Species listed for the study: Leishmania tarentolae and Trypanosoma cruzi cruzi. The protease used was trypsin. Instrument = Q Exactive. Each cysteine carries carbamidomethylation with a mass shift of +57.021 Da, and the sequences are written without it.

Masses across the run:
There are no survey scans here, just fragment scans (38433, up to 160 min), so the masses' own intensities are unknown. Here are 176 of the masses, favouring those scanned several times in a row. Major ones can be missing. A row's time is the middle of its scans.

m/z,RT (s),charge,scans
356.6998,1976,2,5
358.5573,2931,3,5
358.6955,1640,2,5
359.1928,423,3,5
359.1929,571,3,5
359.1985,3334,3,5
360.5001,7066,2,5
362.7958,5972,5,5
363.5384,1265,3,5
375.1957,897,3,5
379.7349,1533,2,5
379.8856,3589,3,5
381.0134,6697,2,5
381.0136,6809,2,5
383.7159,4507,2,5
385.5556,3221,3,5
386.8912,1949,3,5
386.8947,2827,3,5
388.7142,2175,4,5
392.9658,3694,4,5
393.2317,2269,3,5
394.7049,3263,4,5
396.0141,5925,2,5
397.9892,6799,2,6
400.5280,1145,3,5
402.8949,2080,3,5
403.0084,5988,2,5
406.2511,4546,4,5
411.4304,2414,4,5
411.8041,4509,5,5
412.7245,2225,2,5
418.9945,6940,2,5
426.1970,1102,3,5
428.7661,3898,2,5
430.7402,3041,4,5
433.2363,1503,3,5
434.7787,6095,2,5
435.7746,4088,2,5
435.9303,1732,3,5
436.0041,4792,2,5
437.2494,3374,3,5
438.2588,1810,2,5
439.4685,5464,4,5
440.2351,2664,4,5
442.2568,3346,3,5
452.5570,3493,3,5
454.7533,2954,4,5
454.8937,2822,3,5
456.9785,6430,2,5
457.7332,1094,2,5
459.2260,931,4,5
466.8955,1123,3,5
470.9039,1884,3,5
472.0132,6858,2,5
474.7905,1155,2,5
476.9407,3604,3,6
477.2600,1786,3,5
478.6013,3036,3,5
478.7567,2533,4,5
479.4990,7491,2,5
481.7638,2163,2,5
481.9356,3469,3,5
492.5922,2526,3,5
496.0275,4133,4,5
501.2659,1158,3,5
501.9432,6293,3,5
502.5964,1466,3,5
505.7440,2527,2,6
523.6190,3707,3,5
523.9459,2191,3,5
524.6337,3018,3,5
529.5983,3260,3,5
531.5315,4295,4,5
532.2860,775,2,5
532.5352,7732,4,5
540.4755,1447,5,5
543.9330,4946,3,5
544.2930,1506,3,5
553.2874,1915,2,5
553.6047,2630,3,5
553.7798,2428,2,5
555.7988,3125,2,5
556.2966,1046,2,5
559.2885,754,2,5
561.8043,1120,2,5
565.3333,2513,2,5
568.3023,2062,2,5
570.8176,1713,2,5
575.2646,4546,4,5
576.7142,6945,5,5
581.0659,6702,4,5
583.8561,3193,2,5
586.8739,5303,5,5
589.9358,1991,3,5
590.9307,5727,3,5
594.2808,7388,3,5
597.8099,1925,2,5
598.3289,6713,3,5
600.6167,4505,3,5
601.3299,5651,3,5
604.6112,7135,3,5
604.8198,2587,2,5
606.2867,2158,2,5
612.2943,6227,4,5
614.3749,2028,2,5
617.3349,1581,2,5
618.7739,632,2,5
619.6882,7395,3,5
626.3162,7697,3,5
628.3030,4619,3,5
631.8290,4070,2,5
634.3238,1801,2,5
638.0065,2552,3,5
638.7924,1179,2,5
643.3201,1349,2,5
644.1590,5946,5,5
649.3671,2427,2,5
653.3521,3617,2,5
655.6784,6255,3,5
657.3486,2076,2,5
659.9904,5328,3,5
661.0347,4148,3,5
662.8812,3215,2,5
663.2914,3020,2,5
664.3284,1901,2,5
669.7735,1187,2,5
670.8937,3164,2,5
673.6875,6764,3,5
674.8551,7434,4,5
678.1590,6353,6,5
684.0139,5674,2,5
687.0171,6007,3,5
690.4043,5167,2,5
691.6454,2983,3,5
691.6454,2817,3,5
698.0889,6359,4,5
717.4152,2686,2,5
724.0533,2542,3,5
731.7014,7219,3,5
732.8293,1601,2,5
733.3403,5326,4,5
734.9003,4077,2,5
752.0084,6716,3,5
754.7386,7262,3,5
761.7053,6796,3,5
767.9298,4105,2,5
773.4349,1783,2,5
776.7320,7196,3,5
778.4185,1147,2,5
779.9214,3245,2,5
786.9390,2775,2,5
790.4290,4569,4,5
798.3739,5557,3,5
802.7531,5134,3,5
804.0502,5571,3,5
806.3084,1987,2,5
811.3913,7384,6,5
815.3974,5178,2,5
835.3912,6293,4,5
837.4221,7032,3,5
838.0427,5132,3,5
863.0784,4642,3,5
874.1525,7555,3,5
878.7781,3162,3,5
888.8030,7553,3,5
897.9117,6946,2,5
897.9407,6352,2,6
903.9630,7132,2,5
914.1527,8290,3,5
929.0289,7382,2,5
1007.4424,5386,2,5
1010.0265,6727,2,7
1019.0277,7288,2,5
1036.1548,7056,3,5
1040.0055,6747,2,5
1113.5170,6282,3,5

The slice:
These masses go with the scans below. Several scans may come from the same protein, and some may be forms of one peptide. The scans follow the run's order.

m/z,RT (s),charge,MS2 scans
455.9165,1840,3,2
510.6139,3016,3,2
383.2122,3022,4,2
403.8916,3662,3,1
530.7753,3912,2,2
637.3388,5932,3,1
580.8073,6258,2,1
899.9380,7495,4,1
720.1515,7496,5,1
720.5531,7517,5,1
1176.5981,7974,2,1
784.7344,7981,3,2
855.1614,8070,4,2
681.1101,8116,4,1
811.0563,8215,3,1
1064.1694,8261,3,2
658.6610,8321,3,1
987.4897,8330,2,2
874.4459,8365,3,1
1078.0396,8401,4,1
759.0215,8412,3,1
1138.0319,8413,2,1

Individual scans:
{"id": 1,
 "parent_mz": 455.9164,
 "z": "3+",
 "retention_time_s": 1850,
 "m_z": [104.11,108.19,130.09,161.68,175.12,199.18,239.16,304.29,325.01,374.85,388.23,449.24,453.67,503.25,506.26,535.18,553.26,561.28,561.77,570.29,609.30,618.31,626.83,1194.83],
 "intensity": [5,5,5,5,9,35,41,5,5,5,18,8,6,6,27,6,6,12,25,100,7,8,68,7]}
Assignment: LLQNTRHDVNR, near certain
Marked peaks:
- 175.12: y1
- 388.23: y3
- 503.25: y4
- 449.24: y7 2+
- 506.26: y8 2+
- 570.29: y9 2+
- 626.83: y10 2+
- 561.28: y9-H2O 2+
- 561.77: y9-NH3 2+
- 618.31: y10-NH3 2+
- 199.18: a2

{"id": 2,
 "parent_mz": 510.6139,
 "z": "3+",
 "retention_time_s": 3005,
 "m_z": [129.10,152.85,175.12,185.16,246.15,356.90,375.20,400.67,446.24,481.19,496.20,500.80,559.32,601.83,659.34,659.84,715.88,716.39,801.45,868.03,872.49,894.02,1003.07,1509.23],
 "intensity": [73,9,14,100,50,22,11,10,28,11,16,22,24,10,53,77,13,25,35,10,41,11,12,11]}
Assignment: VLDSDKANKLAEAR, near certain
Marked peaks:
- 175.12: y1
- 246.15: y2
- 375.20: y3
- 446.24: y4
- 559.32: y5
- 801.45: y7
- 872.49: y8
- 500.80: y9 2+
- 601.83: y11 2+
- 659.34: y12 2+
- 715.88: y13 2+
- 185.16: a2
- 659.84: y12 2+ iso1

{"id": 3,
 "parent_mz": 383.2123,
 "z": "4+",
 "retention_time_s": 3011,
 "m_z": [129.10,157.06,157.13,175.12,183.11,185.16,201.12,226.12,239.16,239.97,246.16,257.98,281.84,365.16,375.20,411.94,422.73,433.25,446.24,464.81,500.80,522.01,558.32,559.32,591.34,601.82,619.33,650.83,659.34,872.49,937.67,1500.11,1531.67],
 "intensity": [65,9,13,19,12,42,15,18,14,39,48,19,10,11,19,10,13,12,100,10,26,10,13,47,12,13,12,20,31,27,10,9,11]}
The same neutral mass as scan 2, at another charge and at about the same time. Shared peaks include that scan's y2, y3, y4, y5, y8, y9 2+, y11 2+ and y12 2+.
Assignment: VLDSDKANKLAEAR, near certain
Marked peaks:
- 175.12: y1
- 246.16: y2
- 375.20: y3
- 446.24: y4
- 559.32: y5
- 872.49: y8
- 500.80: y9 2+
- 558.32: y10 2+
- 601.82: y11 2+
- 659.34: y12 2+
- 650.83: y12-NH3 2+
- 185.16: a2

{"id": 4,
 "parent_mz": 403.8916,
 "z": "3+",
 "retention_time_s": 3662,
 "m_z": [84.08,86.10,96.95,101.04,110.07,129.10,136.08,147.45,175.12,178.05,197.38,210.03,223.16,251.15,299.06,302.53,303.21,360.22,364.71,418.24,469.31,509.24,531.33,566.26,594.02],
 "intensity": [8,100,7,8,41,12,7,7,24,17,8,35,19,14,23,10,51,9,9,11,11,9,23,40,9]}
Assignment: HIEDAILDKR, near certain
Marked peaks:
- 175.12: y1
- 303.21: y2
- 418.24: y3
- 531.33: y4
- 251.15: b2
- 566.26: b5
- 223.16: a2
- 84.08: immonium K-NH3
- 86.10: immonium L/I
- 110.07: immonium H

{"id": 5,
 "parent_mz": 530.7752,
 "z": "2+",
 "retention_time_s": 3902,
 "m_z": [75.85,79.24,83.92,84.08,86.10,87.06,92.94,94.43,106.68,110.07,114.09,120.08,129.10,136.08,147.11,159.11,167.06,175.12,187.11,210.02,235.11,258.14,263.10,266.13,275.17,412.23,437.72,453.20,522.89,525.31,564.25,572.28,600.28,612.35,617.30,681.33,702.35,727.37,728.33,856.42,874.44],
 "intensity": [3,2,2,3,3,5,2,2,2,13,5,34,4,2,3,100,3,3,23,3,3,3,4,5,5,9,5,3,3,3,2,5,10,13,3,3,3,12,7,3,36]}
Assignment: SVFDSLHQK, near certain
Marked peaks:
- 147.11: y1
- 275.17: y2
- 412.23: y3
- 525.31: y4
- 612.35: y5
- 727.37: y6
- 874.44: y7
- 437.72: y7 2+
- 187.11: b2
- 129.10: y1-H2O
- 258.14: y2-NH3
- 159.11: a2
- 235.11: int FD-CO
- 263.10: int FD
- 266.13: int HQ
- 84.08: immonium K-NH3
- 86.10: immonium L/I
- 110.07: immonium H
- 120.08: immonium F

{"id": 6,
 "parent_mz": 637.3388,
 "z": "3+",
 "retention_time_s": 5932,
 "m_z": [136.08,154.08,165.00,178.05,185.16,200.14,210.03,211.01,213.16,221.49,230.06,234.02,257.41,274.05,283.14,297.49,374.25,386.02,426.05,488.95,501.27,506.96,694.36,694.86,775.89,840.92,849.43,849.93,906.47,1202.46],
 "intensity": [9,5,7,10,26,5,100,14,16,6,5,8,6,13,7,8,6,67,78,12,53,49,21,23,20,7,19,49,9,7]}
Assignment: VLFYLSADPQRMDKAR, very likely
Marked peaks:
- 374.25: y3
- 501.27: y8 2+
- 694.36: y12 2+
- 775.89: y13 2+
- 849.43: y14 2+
- 213.16: b2
- 840.92: y14-NH3 2+
- 185.16: a2
- 136.08: immonium Y
- 694.86: y12 2+ iso1

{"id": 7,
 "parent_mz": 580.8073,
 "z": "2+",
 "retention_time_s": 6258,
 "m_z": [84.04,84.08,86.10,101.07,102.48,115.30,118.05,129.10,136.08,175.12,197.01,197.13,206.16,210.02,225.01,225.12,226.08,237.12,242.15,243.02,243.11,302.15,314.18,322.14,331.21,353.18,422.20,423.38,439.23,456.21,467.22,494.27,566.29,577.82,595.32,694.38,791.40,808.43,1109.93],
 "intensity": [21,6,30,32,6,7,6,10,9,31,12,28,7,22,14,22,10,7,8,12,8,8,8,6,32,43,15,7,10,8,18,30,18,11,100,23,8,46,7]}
Assignment: (-17.03)-QLQNVTYGVR, near certain
Marked peaks:
- 175.12: y1
- 331.21: y3
- 494.27: y4
- 595.32: y5
- 694.38: y6
- 808.43: y7
- 225.12: b2
- 353.18: b3
- 467.22: b4
- 566.29: b5
- 314.18: y3-NH3
- 791.40: y7-NH3
- 84.04: a1
- 197.13: a2
- 439.23: a4
- 242.15: int LQ
- 243.11: int QN
- 86.10: immonium L/I
- 101.07: immonium Q
- 136.08: immonium Y

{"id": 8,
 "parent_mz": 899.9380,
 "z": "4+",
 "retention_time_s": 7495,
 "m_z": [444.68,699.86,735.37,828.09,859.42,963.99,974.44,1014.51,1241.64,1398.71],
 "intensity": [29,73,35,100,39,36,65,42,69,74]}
Assignment: FSHNPYIDPDGVEVTELDVAPFNTHEQIKER, toss-up
Marked peaks:
- 1398.71: y11
- 699.86: y11 2+
- 735.37: y12 2+
- 859.42: b7
- 974.44: b8

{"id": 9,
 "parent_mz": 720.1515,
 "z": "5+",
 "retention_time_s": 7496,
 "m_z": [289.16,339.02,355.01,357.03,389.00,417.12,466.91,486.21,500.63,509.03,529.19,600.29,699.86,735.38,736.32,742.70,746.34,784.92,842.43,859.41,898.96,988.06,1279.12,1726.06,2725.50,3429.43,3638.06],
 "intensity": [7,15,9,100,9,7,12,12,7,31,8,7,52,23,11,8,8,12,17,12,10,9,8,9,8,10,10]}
Assignment: FSHNPYIDPDGVEVTELDVAPFNTHEQIKER, very likely
Marked peaks:
- 699.86: y11 2+
- 466.91: y11 3+
- 735.38: y12 2+
- 784.92: y13 2+
- 842.43: y14 2+
- 898.96: y15 2+
- 486.21: b4
- 859.41: b7
- 736.32: b13 2+
- 1279.12: b23 2+

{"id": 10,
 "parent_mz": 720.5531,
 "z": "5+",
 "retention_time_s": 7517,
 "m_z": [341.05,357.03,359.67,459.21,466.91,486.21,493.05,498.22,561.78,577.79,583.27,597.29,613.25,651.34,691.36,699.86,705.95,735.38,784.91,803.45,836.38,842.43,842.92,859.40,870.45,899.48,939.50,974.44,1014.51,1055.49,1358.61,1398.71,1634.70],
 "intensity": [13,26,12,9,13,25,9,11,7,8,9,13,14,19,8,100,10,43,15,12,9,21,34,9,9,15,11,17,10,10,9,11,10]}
Assignment: FSHNPYIDPDGVEVTELDVAPFNTHEQIKER selected as M+2, very likely
Marked peaks:
- 939.50: y7
- 651.34: y10 2+
- 1398.71: y11
- 699.86: y11 2+
- 466.91: y11 3+
- 735.38: y12 2+
- 784.91: y13 2+
- 842.43: y14 2+
- 486.21: b4
- 583.27: b5
- 859.40: b7
- 974.44: b8
- 836.38: b15 2+
- 1055.49: b19-H2O 2+
- 459.21: int EVTE
- 498.22: int PDGVE
- 597.29: int PDGVEV
- 842.92: y14 2+ iso1

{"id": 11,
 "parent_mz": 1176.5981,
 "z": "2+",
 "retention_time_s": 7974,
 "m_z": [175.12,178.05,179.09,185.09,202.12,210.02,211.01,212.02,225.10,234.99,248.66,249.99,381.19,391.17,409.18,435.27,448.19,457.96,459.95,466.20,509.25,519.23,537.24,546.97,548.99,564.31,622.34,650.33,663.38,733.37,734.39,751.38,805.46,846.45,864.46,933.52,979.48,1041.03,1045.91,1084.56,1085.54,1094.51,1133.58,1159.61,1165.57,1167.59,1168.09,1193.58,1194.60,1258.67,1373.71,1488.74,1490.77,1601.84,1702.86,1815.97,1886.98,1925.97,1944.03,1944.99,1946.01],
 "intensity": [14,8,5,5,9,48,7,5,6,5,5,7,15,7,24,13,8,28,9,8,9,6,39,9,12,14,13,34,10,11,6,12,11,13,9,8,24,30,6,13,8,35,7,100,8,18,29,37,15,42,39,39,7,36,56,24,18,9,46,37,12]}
Assignment: SPSHGALTLDDVPEQAAVELFR, near certain
Marked peaks:
- 175.12: y1
- 435.27: y3
- 564.31: y4
- 663.38: y5
- 805.46: y7
- 933.52: y8
- 1159.61: y10
- 1258.67: y11
- 1373.71: y12
- 1488.74: y13
- 1601.84: y14
- 1702.86: y15
- 1815.97: y16
- 1886.98: y17
- 1944.03: y18
- 1041.03: y19 2+
- 1084.56: y20 2+
- 185.09: b2
- 409.18: b4
- 466.20: b5
- 537.24: b6
- 650.33: b7
- 751.38: b8
- 864.46: b9
- 979.48: b10
- 1094.51: b11
- 1193.58: b12
- 1925.97: y18-H2O
- 391.17: b4-H2O
- 448.19: b5-H2O
- 519.23: b6-H2O
- 733.37: b8-H2O
- 846.45: b9-H2O
- 381.19: a4
- 509.25: a6
- 622.34: a7
- 1167.59: p-H2O 2+
- 1168.09: p-NH3 2+
- 225.10: int SH

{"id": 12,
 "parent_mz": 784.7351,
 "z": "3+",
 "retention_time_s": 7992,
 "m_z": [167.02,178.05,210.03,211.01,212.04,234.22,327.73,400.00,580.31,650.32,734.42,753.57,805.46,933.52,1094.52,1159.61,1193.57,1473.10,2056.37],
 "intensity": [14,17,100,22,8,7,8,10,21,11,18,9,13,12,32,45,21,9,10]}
Same neutral mass as scan 11, at another charge and at about the same time. Recurring here: scan 11's b7, b11, b12, y7, y8 and y10.
Assignment: SPSHGALTLDDVPEQAAVELFR, very likely
Marked peaks:
- 734.42: y6
- 805.46: y7
- 933.52: y8
- 1159.61: y10
- 580.31: y10 2+
- 650.32: b7
- 1094.52: b11
- 1193.57: b12

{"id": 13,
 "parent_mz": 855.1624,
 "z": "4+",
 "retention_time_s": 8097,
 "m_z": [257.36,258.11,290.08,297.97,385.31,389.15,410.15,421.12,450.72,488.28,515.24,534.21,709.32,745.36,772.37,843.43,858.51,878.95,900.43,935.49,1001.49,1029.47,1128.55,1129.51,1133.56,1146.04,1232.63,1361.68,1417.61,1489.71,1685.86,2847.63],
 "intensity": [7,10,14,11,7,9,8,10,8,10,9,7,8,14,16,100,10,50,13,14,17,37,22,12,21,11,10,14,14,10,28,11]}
Assignment: ARGVDSWQEVCEMLAPVQEVCDEKIEALR, near certain
Marked peaks:
- 488.28: y4
- 858.51: y7
- 1133.56: y9
- 1232.63: y10
- 1361.68: y11
- 1489.71: y12
- 745.36: y12 2+
- 1685.86: y14
- 843.43: y14 2+
- 878.95: y15 2+
- 935.49: y16 2+
- 772.37: b7
- 900.43: b8
- 450.72: b8 2+
- 1029.47: b9
- 515.24: b9 2+
- 1128.55: b10
- 1417.61: b12
- 709.32: b12 2+
- 258.11: int QE
- 290.08: int CE
- 389.15: int EVC
- 421.12: int CEM
- 534.21: int CEML

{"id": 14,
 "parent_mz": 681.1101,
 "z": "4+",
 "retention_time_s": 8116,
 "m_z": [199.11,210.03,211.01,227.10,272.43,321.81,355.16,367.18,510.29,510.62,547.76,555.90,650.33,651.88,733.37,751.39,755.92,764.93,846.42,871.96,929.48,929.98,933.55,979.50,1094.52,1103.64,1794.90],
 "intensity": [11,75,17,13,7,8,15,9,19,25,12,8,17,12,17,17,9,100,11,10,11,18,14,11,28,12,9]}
Compared with scan 12, this peptide measures about 369.23 Da heavier. Shared peaks include scan 12's b7 and b11. Moved by the same mass, divided by the ion's charge: scan 12's y6 to 1103.64 (y9 here), y10 2+ to 764.93 (y13 2+ here).
Assignment: SPSHGALTLDDVPEQAAVELFRQLK, very likely
Marked peaks:
- 933.55: y7
- 1103.64: y9
- 651.88: y11 2+
- 764.93: y13 2+
- 510.29: y13 3+
- 871.96: y15 2+
- 929.48: y16 2+
- 650.33: b7
- 751.39: b8
- 979.50: b10
- 1094.52: b11
- 547.76: b11 2+
- 755.92: y13-H2O 2+
- 733.37: b8-H2O
- 367.18: b8-H2O 2+
- 199.11: int PE-CO
- 227.10: int PE
- 355.16: int PEQ
- 510.62: y13 3+ iso1
- 929.98: y16 2+ iso1

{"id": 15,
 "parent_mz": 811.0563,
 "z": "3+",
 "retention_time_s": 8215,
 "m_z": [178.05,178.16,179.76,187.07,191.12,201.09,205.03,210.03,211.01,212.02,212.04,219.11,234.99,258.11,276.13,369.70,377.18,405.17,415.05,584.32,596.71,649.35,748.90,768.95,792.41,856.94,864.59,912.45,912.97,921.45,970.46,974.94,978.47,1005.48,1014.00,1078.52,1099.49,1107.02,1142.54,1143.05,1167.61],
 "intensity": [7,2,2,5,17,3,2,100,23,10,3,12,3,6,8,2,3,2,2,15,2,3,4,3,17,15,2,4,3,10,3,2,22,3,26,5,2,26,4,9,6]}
Assignment: FAGEANEESTLDYLLENFGRR, near certain
Marked peaks:
- 649.35: y5
- 1167.61: y9
- 584.32: y9 2+
- 748.90: y12 2+
- 792.41: y13 2+
- 856.94: y14 2+
- 921.45: y15 2+
- 978.47: y16 2+
- 1014.00: y17 2+
- 1078.52: y18 2+
- 1107.02: y19 2+
- 1142.54: y20 2+
- 219.11: b2
- 276.13: b3
- 405.17: b4
- 912.45: y15-H2O 2+
- 1005.48: y17-NH3 2+
- 191.12: a2
- 377.18: a4
- 187.07: int GE
- 201.09: int EA
- 258.11: int AGE
- 1143.05: y20 2+ iso1

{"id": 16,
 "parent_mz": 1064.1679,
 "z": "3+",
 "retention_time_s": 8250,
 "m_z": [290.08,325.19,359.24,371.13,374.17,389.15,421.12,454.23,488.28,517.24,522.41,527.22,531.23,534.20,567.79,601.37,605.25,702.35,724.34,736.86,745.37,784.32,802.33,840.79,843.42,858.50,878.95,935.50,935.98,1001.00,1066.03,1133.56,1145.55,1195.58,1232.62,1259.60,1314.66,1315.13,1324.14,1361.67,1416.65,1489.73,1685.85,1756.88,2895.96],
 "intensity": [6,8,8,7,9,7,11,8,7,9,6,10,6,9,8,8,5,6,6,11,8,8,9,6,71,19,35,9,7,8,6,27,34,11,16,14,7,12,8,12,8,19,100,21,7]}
Relative to scan 13, this peptide measures about 227.14 Da lighter. The peaks in common include scan 13's y10, y11, y12, y12 2+, y14, y14 2+, y15 2+ and y16 2+. Moved by the same mass: that scan's b9 to 802.33 (b7 here).
Assignment: GVDSWQEVCEMLAPVQEVCDEKIEALR, near certain
Marked peaks:
- 359.24: y3
- 488.28: y4
- 601.37: y5
- 858.50: y7
- 1133.56: y9
- 1232.62: y10
- 1361.67: y11
- 1489.73: y12
- 745.37: y12 2+
- 1685.85: y14
- 843.42: y14 2+
- 1756.88: y15
- 878.95: y15 2+
- 935.50: y16 2+
- 1001.00: y17 2+
- 1145.55: y19 2+
- 1259.60: y21 2+
- 802.33: b7
- 1416.65: b24 2+
- 736.86: y12-NH3 2+
- 1315.13: y22-NH3 2+
- 527.22: b5-H2O
- 784.32: b7-H2O
- 290.08: int CE
- 325.19: int PVQ
- 371.13: int DSW-H2O
- 374.17: int EML
- 389.15: int DSW
- 421.12: int CEM
- 454.23: int PVQE
- 534.20: int CEML

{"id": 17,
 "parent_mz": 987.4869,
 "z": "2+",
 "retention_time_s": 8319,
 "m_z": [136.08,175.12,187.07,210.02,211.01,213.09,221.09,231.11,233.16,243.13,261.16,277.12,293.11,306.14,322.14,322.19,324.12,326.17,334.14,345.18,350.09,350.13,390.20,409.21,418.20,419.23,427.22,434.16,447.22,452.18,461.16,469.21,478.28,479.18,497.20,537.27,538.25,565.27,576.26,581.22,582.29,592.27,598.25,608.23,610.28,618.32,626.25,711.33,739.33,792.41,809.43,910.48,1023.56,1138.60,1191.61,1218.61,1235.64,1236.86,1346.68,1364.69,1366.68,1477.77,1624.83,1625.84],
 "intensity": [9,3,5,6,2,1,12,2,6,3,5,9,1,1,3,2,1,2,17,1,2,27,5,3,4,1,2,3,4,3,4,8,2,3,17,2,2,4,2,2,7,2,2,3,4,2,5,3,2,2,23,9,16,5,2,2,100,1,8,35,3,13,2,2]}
Assignment: YGEFIEPDLTPFSGVFR, near certain
Marked peaks:
- 175.12: y1
- 322.19: y2
- 478.28: y4
- 809.43: y7
- 910.48: y8
- 1023.56: y9
- 1235.64: y11
- 618.32: y11 2+
- 1364.69: y12
- 1477.77: y13
- 1624.83: y14
- 221.09: b2
- 350.13: b3
- 497.20: b4
- 610.28: b5
- 739.33: b6
- 792.41: y7-NH3
- 1218.61: y11-NH3
- 1346.68: y12-H2O
- 322.14: a3
- 469.21: a4
- 582.29: a5
- 187.07: int GE
- 213.09: int PD
- 233.16: int FI-CO
- 243.13: int IE
- 261.16: int FI
- 277.12: int EF
- 326.17: int PDL
- 334.14: int GEF
- 390.20: int EFI
- 427.22: int PDLT
- 447.22: int GEFI
- 136.08: immonium Y
- 1625.84: y14 iso1

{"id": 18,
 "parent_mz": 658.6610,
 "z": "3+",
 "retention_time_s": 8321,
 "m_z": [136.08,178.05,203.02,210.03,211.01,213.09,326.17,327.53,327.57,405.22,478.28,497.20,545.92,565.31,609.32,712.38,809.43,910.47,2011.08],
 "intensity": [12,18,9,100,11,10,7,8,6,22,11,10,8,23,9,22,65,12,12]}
The same neutral mass as scan 17, at another charge and at about the same time. Recurring here: scan 17's b4, y4, y7 and y8.
Assignment: YGEFIEPDLTPFSGVFR, very likely
Marked peaks:
- 478.28: y4
- 565.31: y5
- 712.38: y6
- 809.43: y7
- 405.22: y7 2+
- 910.47: y8
- 497.20: b4
- 609.32: y11-H2O 2+
- 213.09: int PD
- 326.17: int PDL
- 136.08: immonium Y

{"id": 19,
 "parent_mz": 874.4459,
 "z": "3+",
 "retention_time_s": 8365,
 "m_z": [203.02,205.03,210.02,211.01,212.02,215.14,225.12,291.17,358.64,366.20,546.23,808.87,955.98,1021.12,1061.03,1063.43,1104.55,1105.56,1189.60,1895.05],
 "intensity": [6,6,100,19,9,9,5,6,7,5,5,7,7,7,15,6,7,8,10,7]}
Assignment: ELGLSPNYIWDRWGPIGFIDGSK selected as M+1, toss-up
Marked peaks:
- 291.17: y3
- 1061.03: y18 2+
- 1104.55: y19 2+
- 1189.60: y21 2+
- 225.12: b2-H2O
- 215.14: a2

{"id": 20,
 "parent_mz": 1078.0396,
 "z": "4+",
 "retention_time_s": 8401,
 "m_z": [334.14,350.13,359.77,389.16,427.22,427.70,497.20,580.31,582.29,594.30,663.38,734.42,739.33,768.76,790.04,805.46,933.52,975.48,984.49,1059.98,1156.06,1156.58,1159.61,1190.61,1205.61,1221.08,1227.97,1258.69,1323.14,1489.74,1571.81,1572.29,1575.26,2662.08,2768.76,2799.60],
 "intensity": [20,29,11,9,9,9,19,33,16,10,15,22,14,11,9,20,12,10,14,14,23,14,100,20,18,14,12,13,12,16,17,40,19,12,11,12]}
Assignment: YGEFIEPDLTPFSGVFRSPSHGALTLDDVPEQAAVELFR selected as M+2, very likely
Marked peaks:
- 663.38: y5
- 734.42: y6
- 805.46: y7
- 933.52: y8
- 1159.61: y10
- 580.31: y10 2+
- 1258.69: y11
- 1571.81: y29 2+
- 350.13: b3
- 497.20: b4
- 739.33: b6
- 334.14: int GEF
- 427.22: int PDLT

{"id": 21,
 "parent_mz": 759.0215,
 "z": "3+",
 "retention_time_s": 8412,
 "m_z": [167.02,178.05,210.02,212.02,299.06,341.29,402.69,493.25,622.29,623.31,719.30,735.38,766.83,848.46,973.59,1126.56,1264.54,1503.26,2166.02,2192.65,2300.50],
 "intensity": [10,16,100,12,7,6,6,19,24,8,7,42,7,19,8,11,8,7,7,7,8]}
Assignment: FAGEANEESTLDYLLENFGR, very likely
Marked peaks:
- 493.25: y4
- 622.29: y5
- 735.38: y6
- 848.46: y7
- 1126.56: y9
- 719.30: b7
- 1264.54: b12

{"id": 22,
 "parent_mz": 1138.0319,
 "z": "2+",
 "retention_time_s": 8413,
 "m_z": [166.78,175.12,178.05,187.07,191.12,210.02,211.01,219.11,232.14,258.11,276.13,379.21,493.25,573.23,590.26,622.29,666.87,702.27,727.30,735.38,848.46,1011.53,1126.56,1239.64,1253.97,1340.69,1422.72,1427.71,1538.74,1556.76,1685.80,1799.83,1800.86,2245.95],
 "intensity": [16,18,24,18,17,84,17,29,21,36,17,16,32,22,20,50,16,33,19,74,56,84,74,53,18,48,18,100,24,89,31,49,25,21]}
Same neutral mass as scan 21, at another charge and at about the same time. Shared peaks include that scan's y4, y5, y6, y7 and y9.
Assignment: FAGEANEESTLDYLLENFGR, near certain
Marked peaks:
- 175.12: y1
- 232.14: y2
- 379.21: y3
- 493.25: y4
- 622.29: y5
- 735.38: y6
- 848.46: y7
- 1011.53: y8
- 1126.56: y9
- 1239.64: y10
- 1340.69: y11
- 1427.71: y12
- 1556.76: y13
- 1685.80: y14
- 1799.83: y15
- 219.11: b2
- 276.13: b3
- 590.26: b6
- 1538.74: y13-H2O
- 573.23: b6-NH3
- 702.27: b7-NH3
- 191.12: a2
- 187.07: int GE
- 258.11: int AGE

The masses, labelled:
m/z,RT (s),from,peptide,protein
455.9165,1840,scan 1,LLQNTRHDVNR,Uncharacterized protein (A0A2V2WNS3)
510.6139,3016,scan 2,VLDSDKANKLAEAR,Uncharacterized protein (A0A2V2WNS3)
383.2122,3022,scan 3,VLDSDKANKLAEAR,Uncharacterized protein (A0A2V2WNS3)
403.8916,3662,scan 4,HIEDAILDKR,Uncharacterized protein (A0A2V2WNS3)
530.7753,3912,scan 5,SVFDSLHQK,Uncharacterized protein (A0A2V2WNS3)
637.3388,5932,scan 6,VLFYLSADPQRMDKAR,Uncharacterized protein (A0A2V2WNS3)
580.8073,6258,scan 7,(-17.03)-QLQNVTYGVR,Uncharacterized protein (A0A2V2WNS3)
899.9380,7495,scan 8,FSHNPYIDPDGVEVTELDVAPFNTHEQIKER (uncertain),"Uncharacterized protein (A0A2V2WNS3), if the peptide is right"
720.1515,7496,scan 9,FSHNPYIDPDGVEVTELDVAPFNTHEQIKER,Uncharacterized protein (A0A2V2WNS3)
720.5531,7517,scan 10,FSHNPYIDPDGVEVTELDVAPFNTHEQIKER selected as M+2,Uncharacterized protein (A0A2V2WNS3)
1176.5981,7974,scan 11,SPSHGALTLDDVPEQAAVELFR,Uncharacterized protein (A0A2V2WNS3)
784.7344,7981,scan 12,SPSHGALTLDDVPEQAAVELFR,Uncharacterized protein (A0A2V2WNS3)
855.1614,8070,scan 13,ARGVDSWQEVCEMLAPVQEVCDEKIEALR,Uncharacterized protein (A0A2V2WNS3)
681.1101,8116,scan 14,SPSHGALTLDDVPEQAAVELFRQLK,Uncharacterized protein (A0A2V2WNS3)
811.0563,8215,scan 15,FAGEANEESTLDYLLENFGRR,Uncharacterized protein (A0A2V2WNS3)
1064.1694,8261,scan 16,GVDSWQEVCEMLAPVQEVCDEKIEALR,Uncharacterized protein (A0A2V2WNS3)
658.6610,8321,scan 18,YGEFIEPDLTPFSGVFR,Uncharacterized protein (A0A2V2WNS3)
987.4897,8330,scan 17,YGEFIEPDLTPFSGVFR,Uncharacterized protein (A0A2V2WNS3)
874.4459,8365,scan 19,ELGLSPNYIWDRWGPIGFIDGSK selected as M+1 (uncertain),"Uncharacterized protein (A0A2V2WNS3), if the peptide is right"
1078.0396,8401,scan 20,YGEFIEPDLTPFSGVFRSPSHGALTLDDVPEQAAVELFR selected as M+2,Uncharacterized protein (A0A2V2WNS3)
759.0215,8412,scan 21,FAGEANEESTLDYLLENFGR,Uncharacterized protein (A0A2V2WNS3)
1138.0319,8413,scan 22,FAGEANEESTLDYLLENFGR,Uncharacterized protein (A0A2V2WNS3)

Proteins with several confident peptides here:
- Scans 1, 2, 3, 4, 5, 6, 7, 9, 10, 11, 12, 13, 14, 15, 16, 17, 18, 20, 21 and 22: 15 peptides of Uncharacterized protein (C3747_80g50, A0A2V2WNS3, Trypanosoma cruzi). These scans cover residues 214-286, 308-361, 430-439, 447-467, 496-509 and 521-539 of its 539 residues. Scans 8 and 19 may belong here too.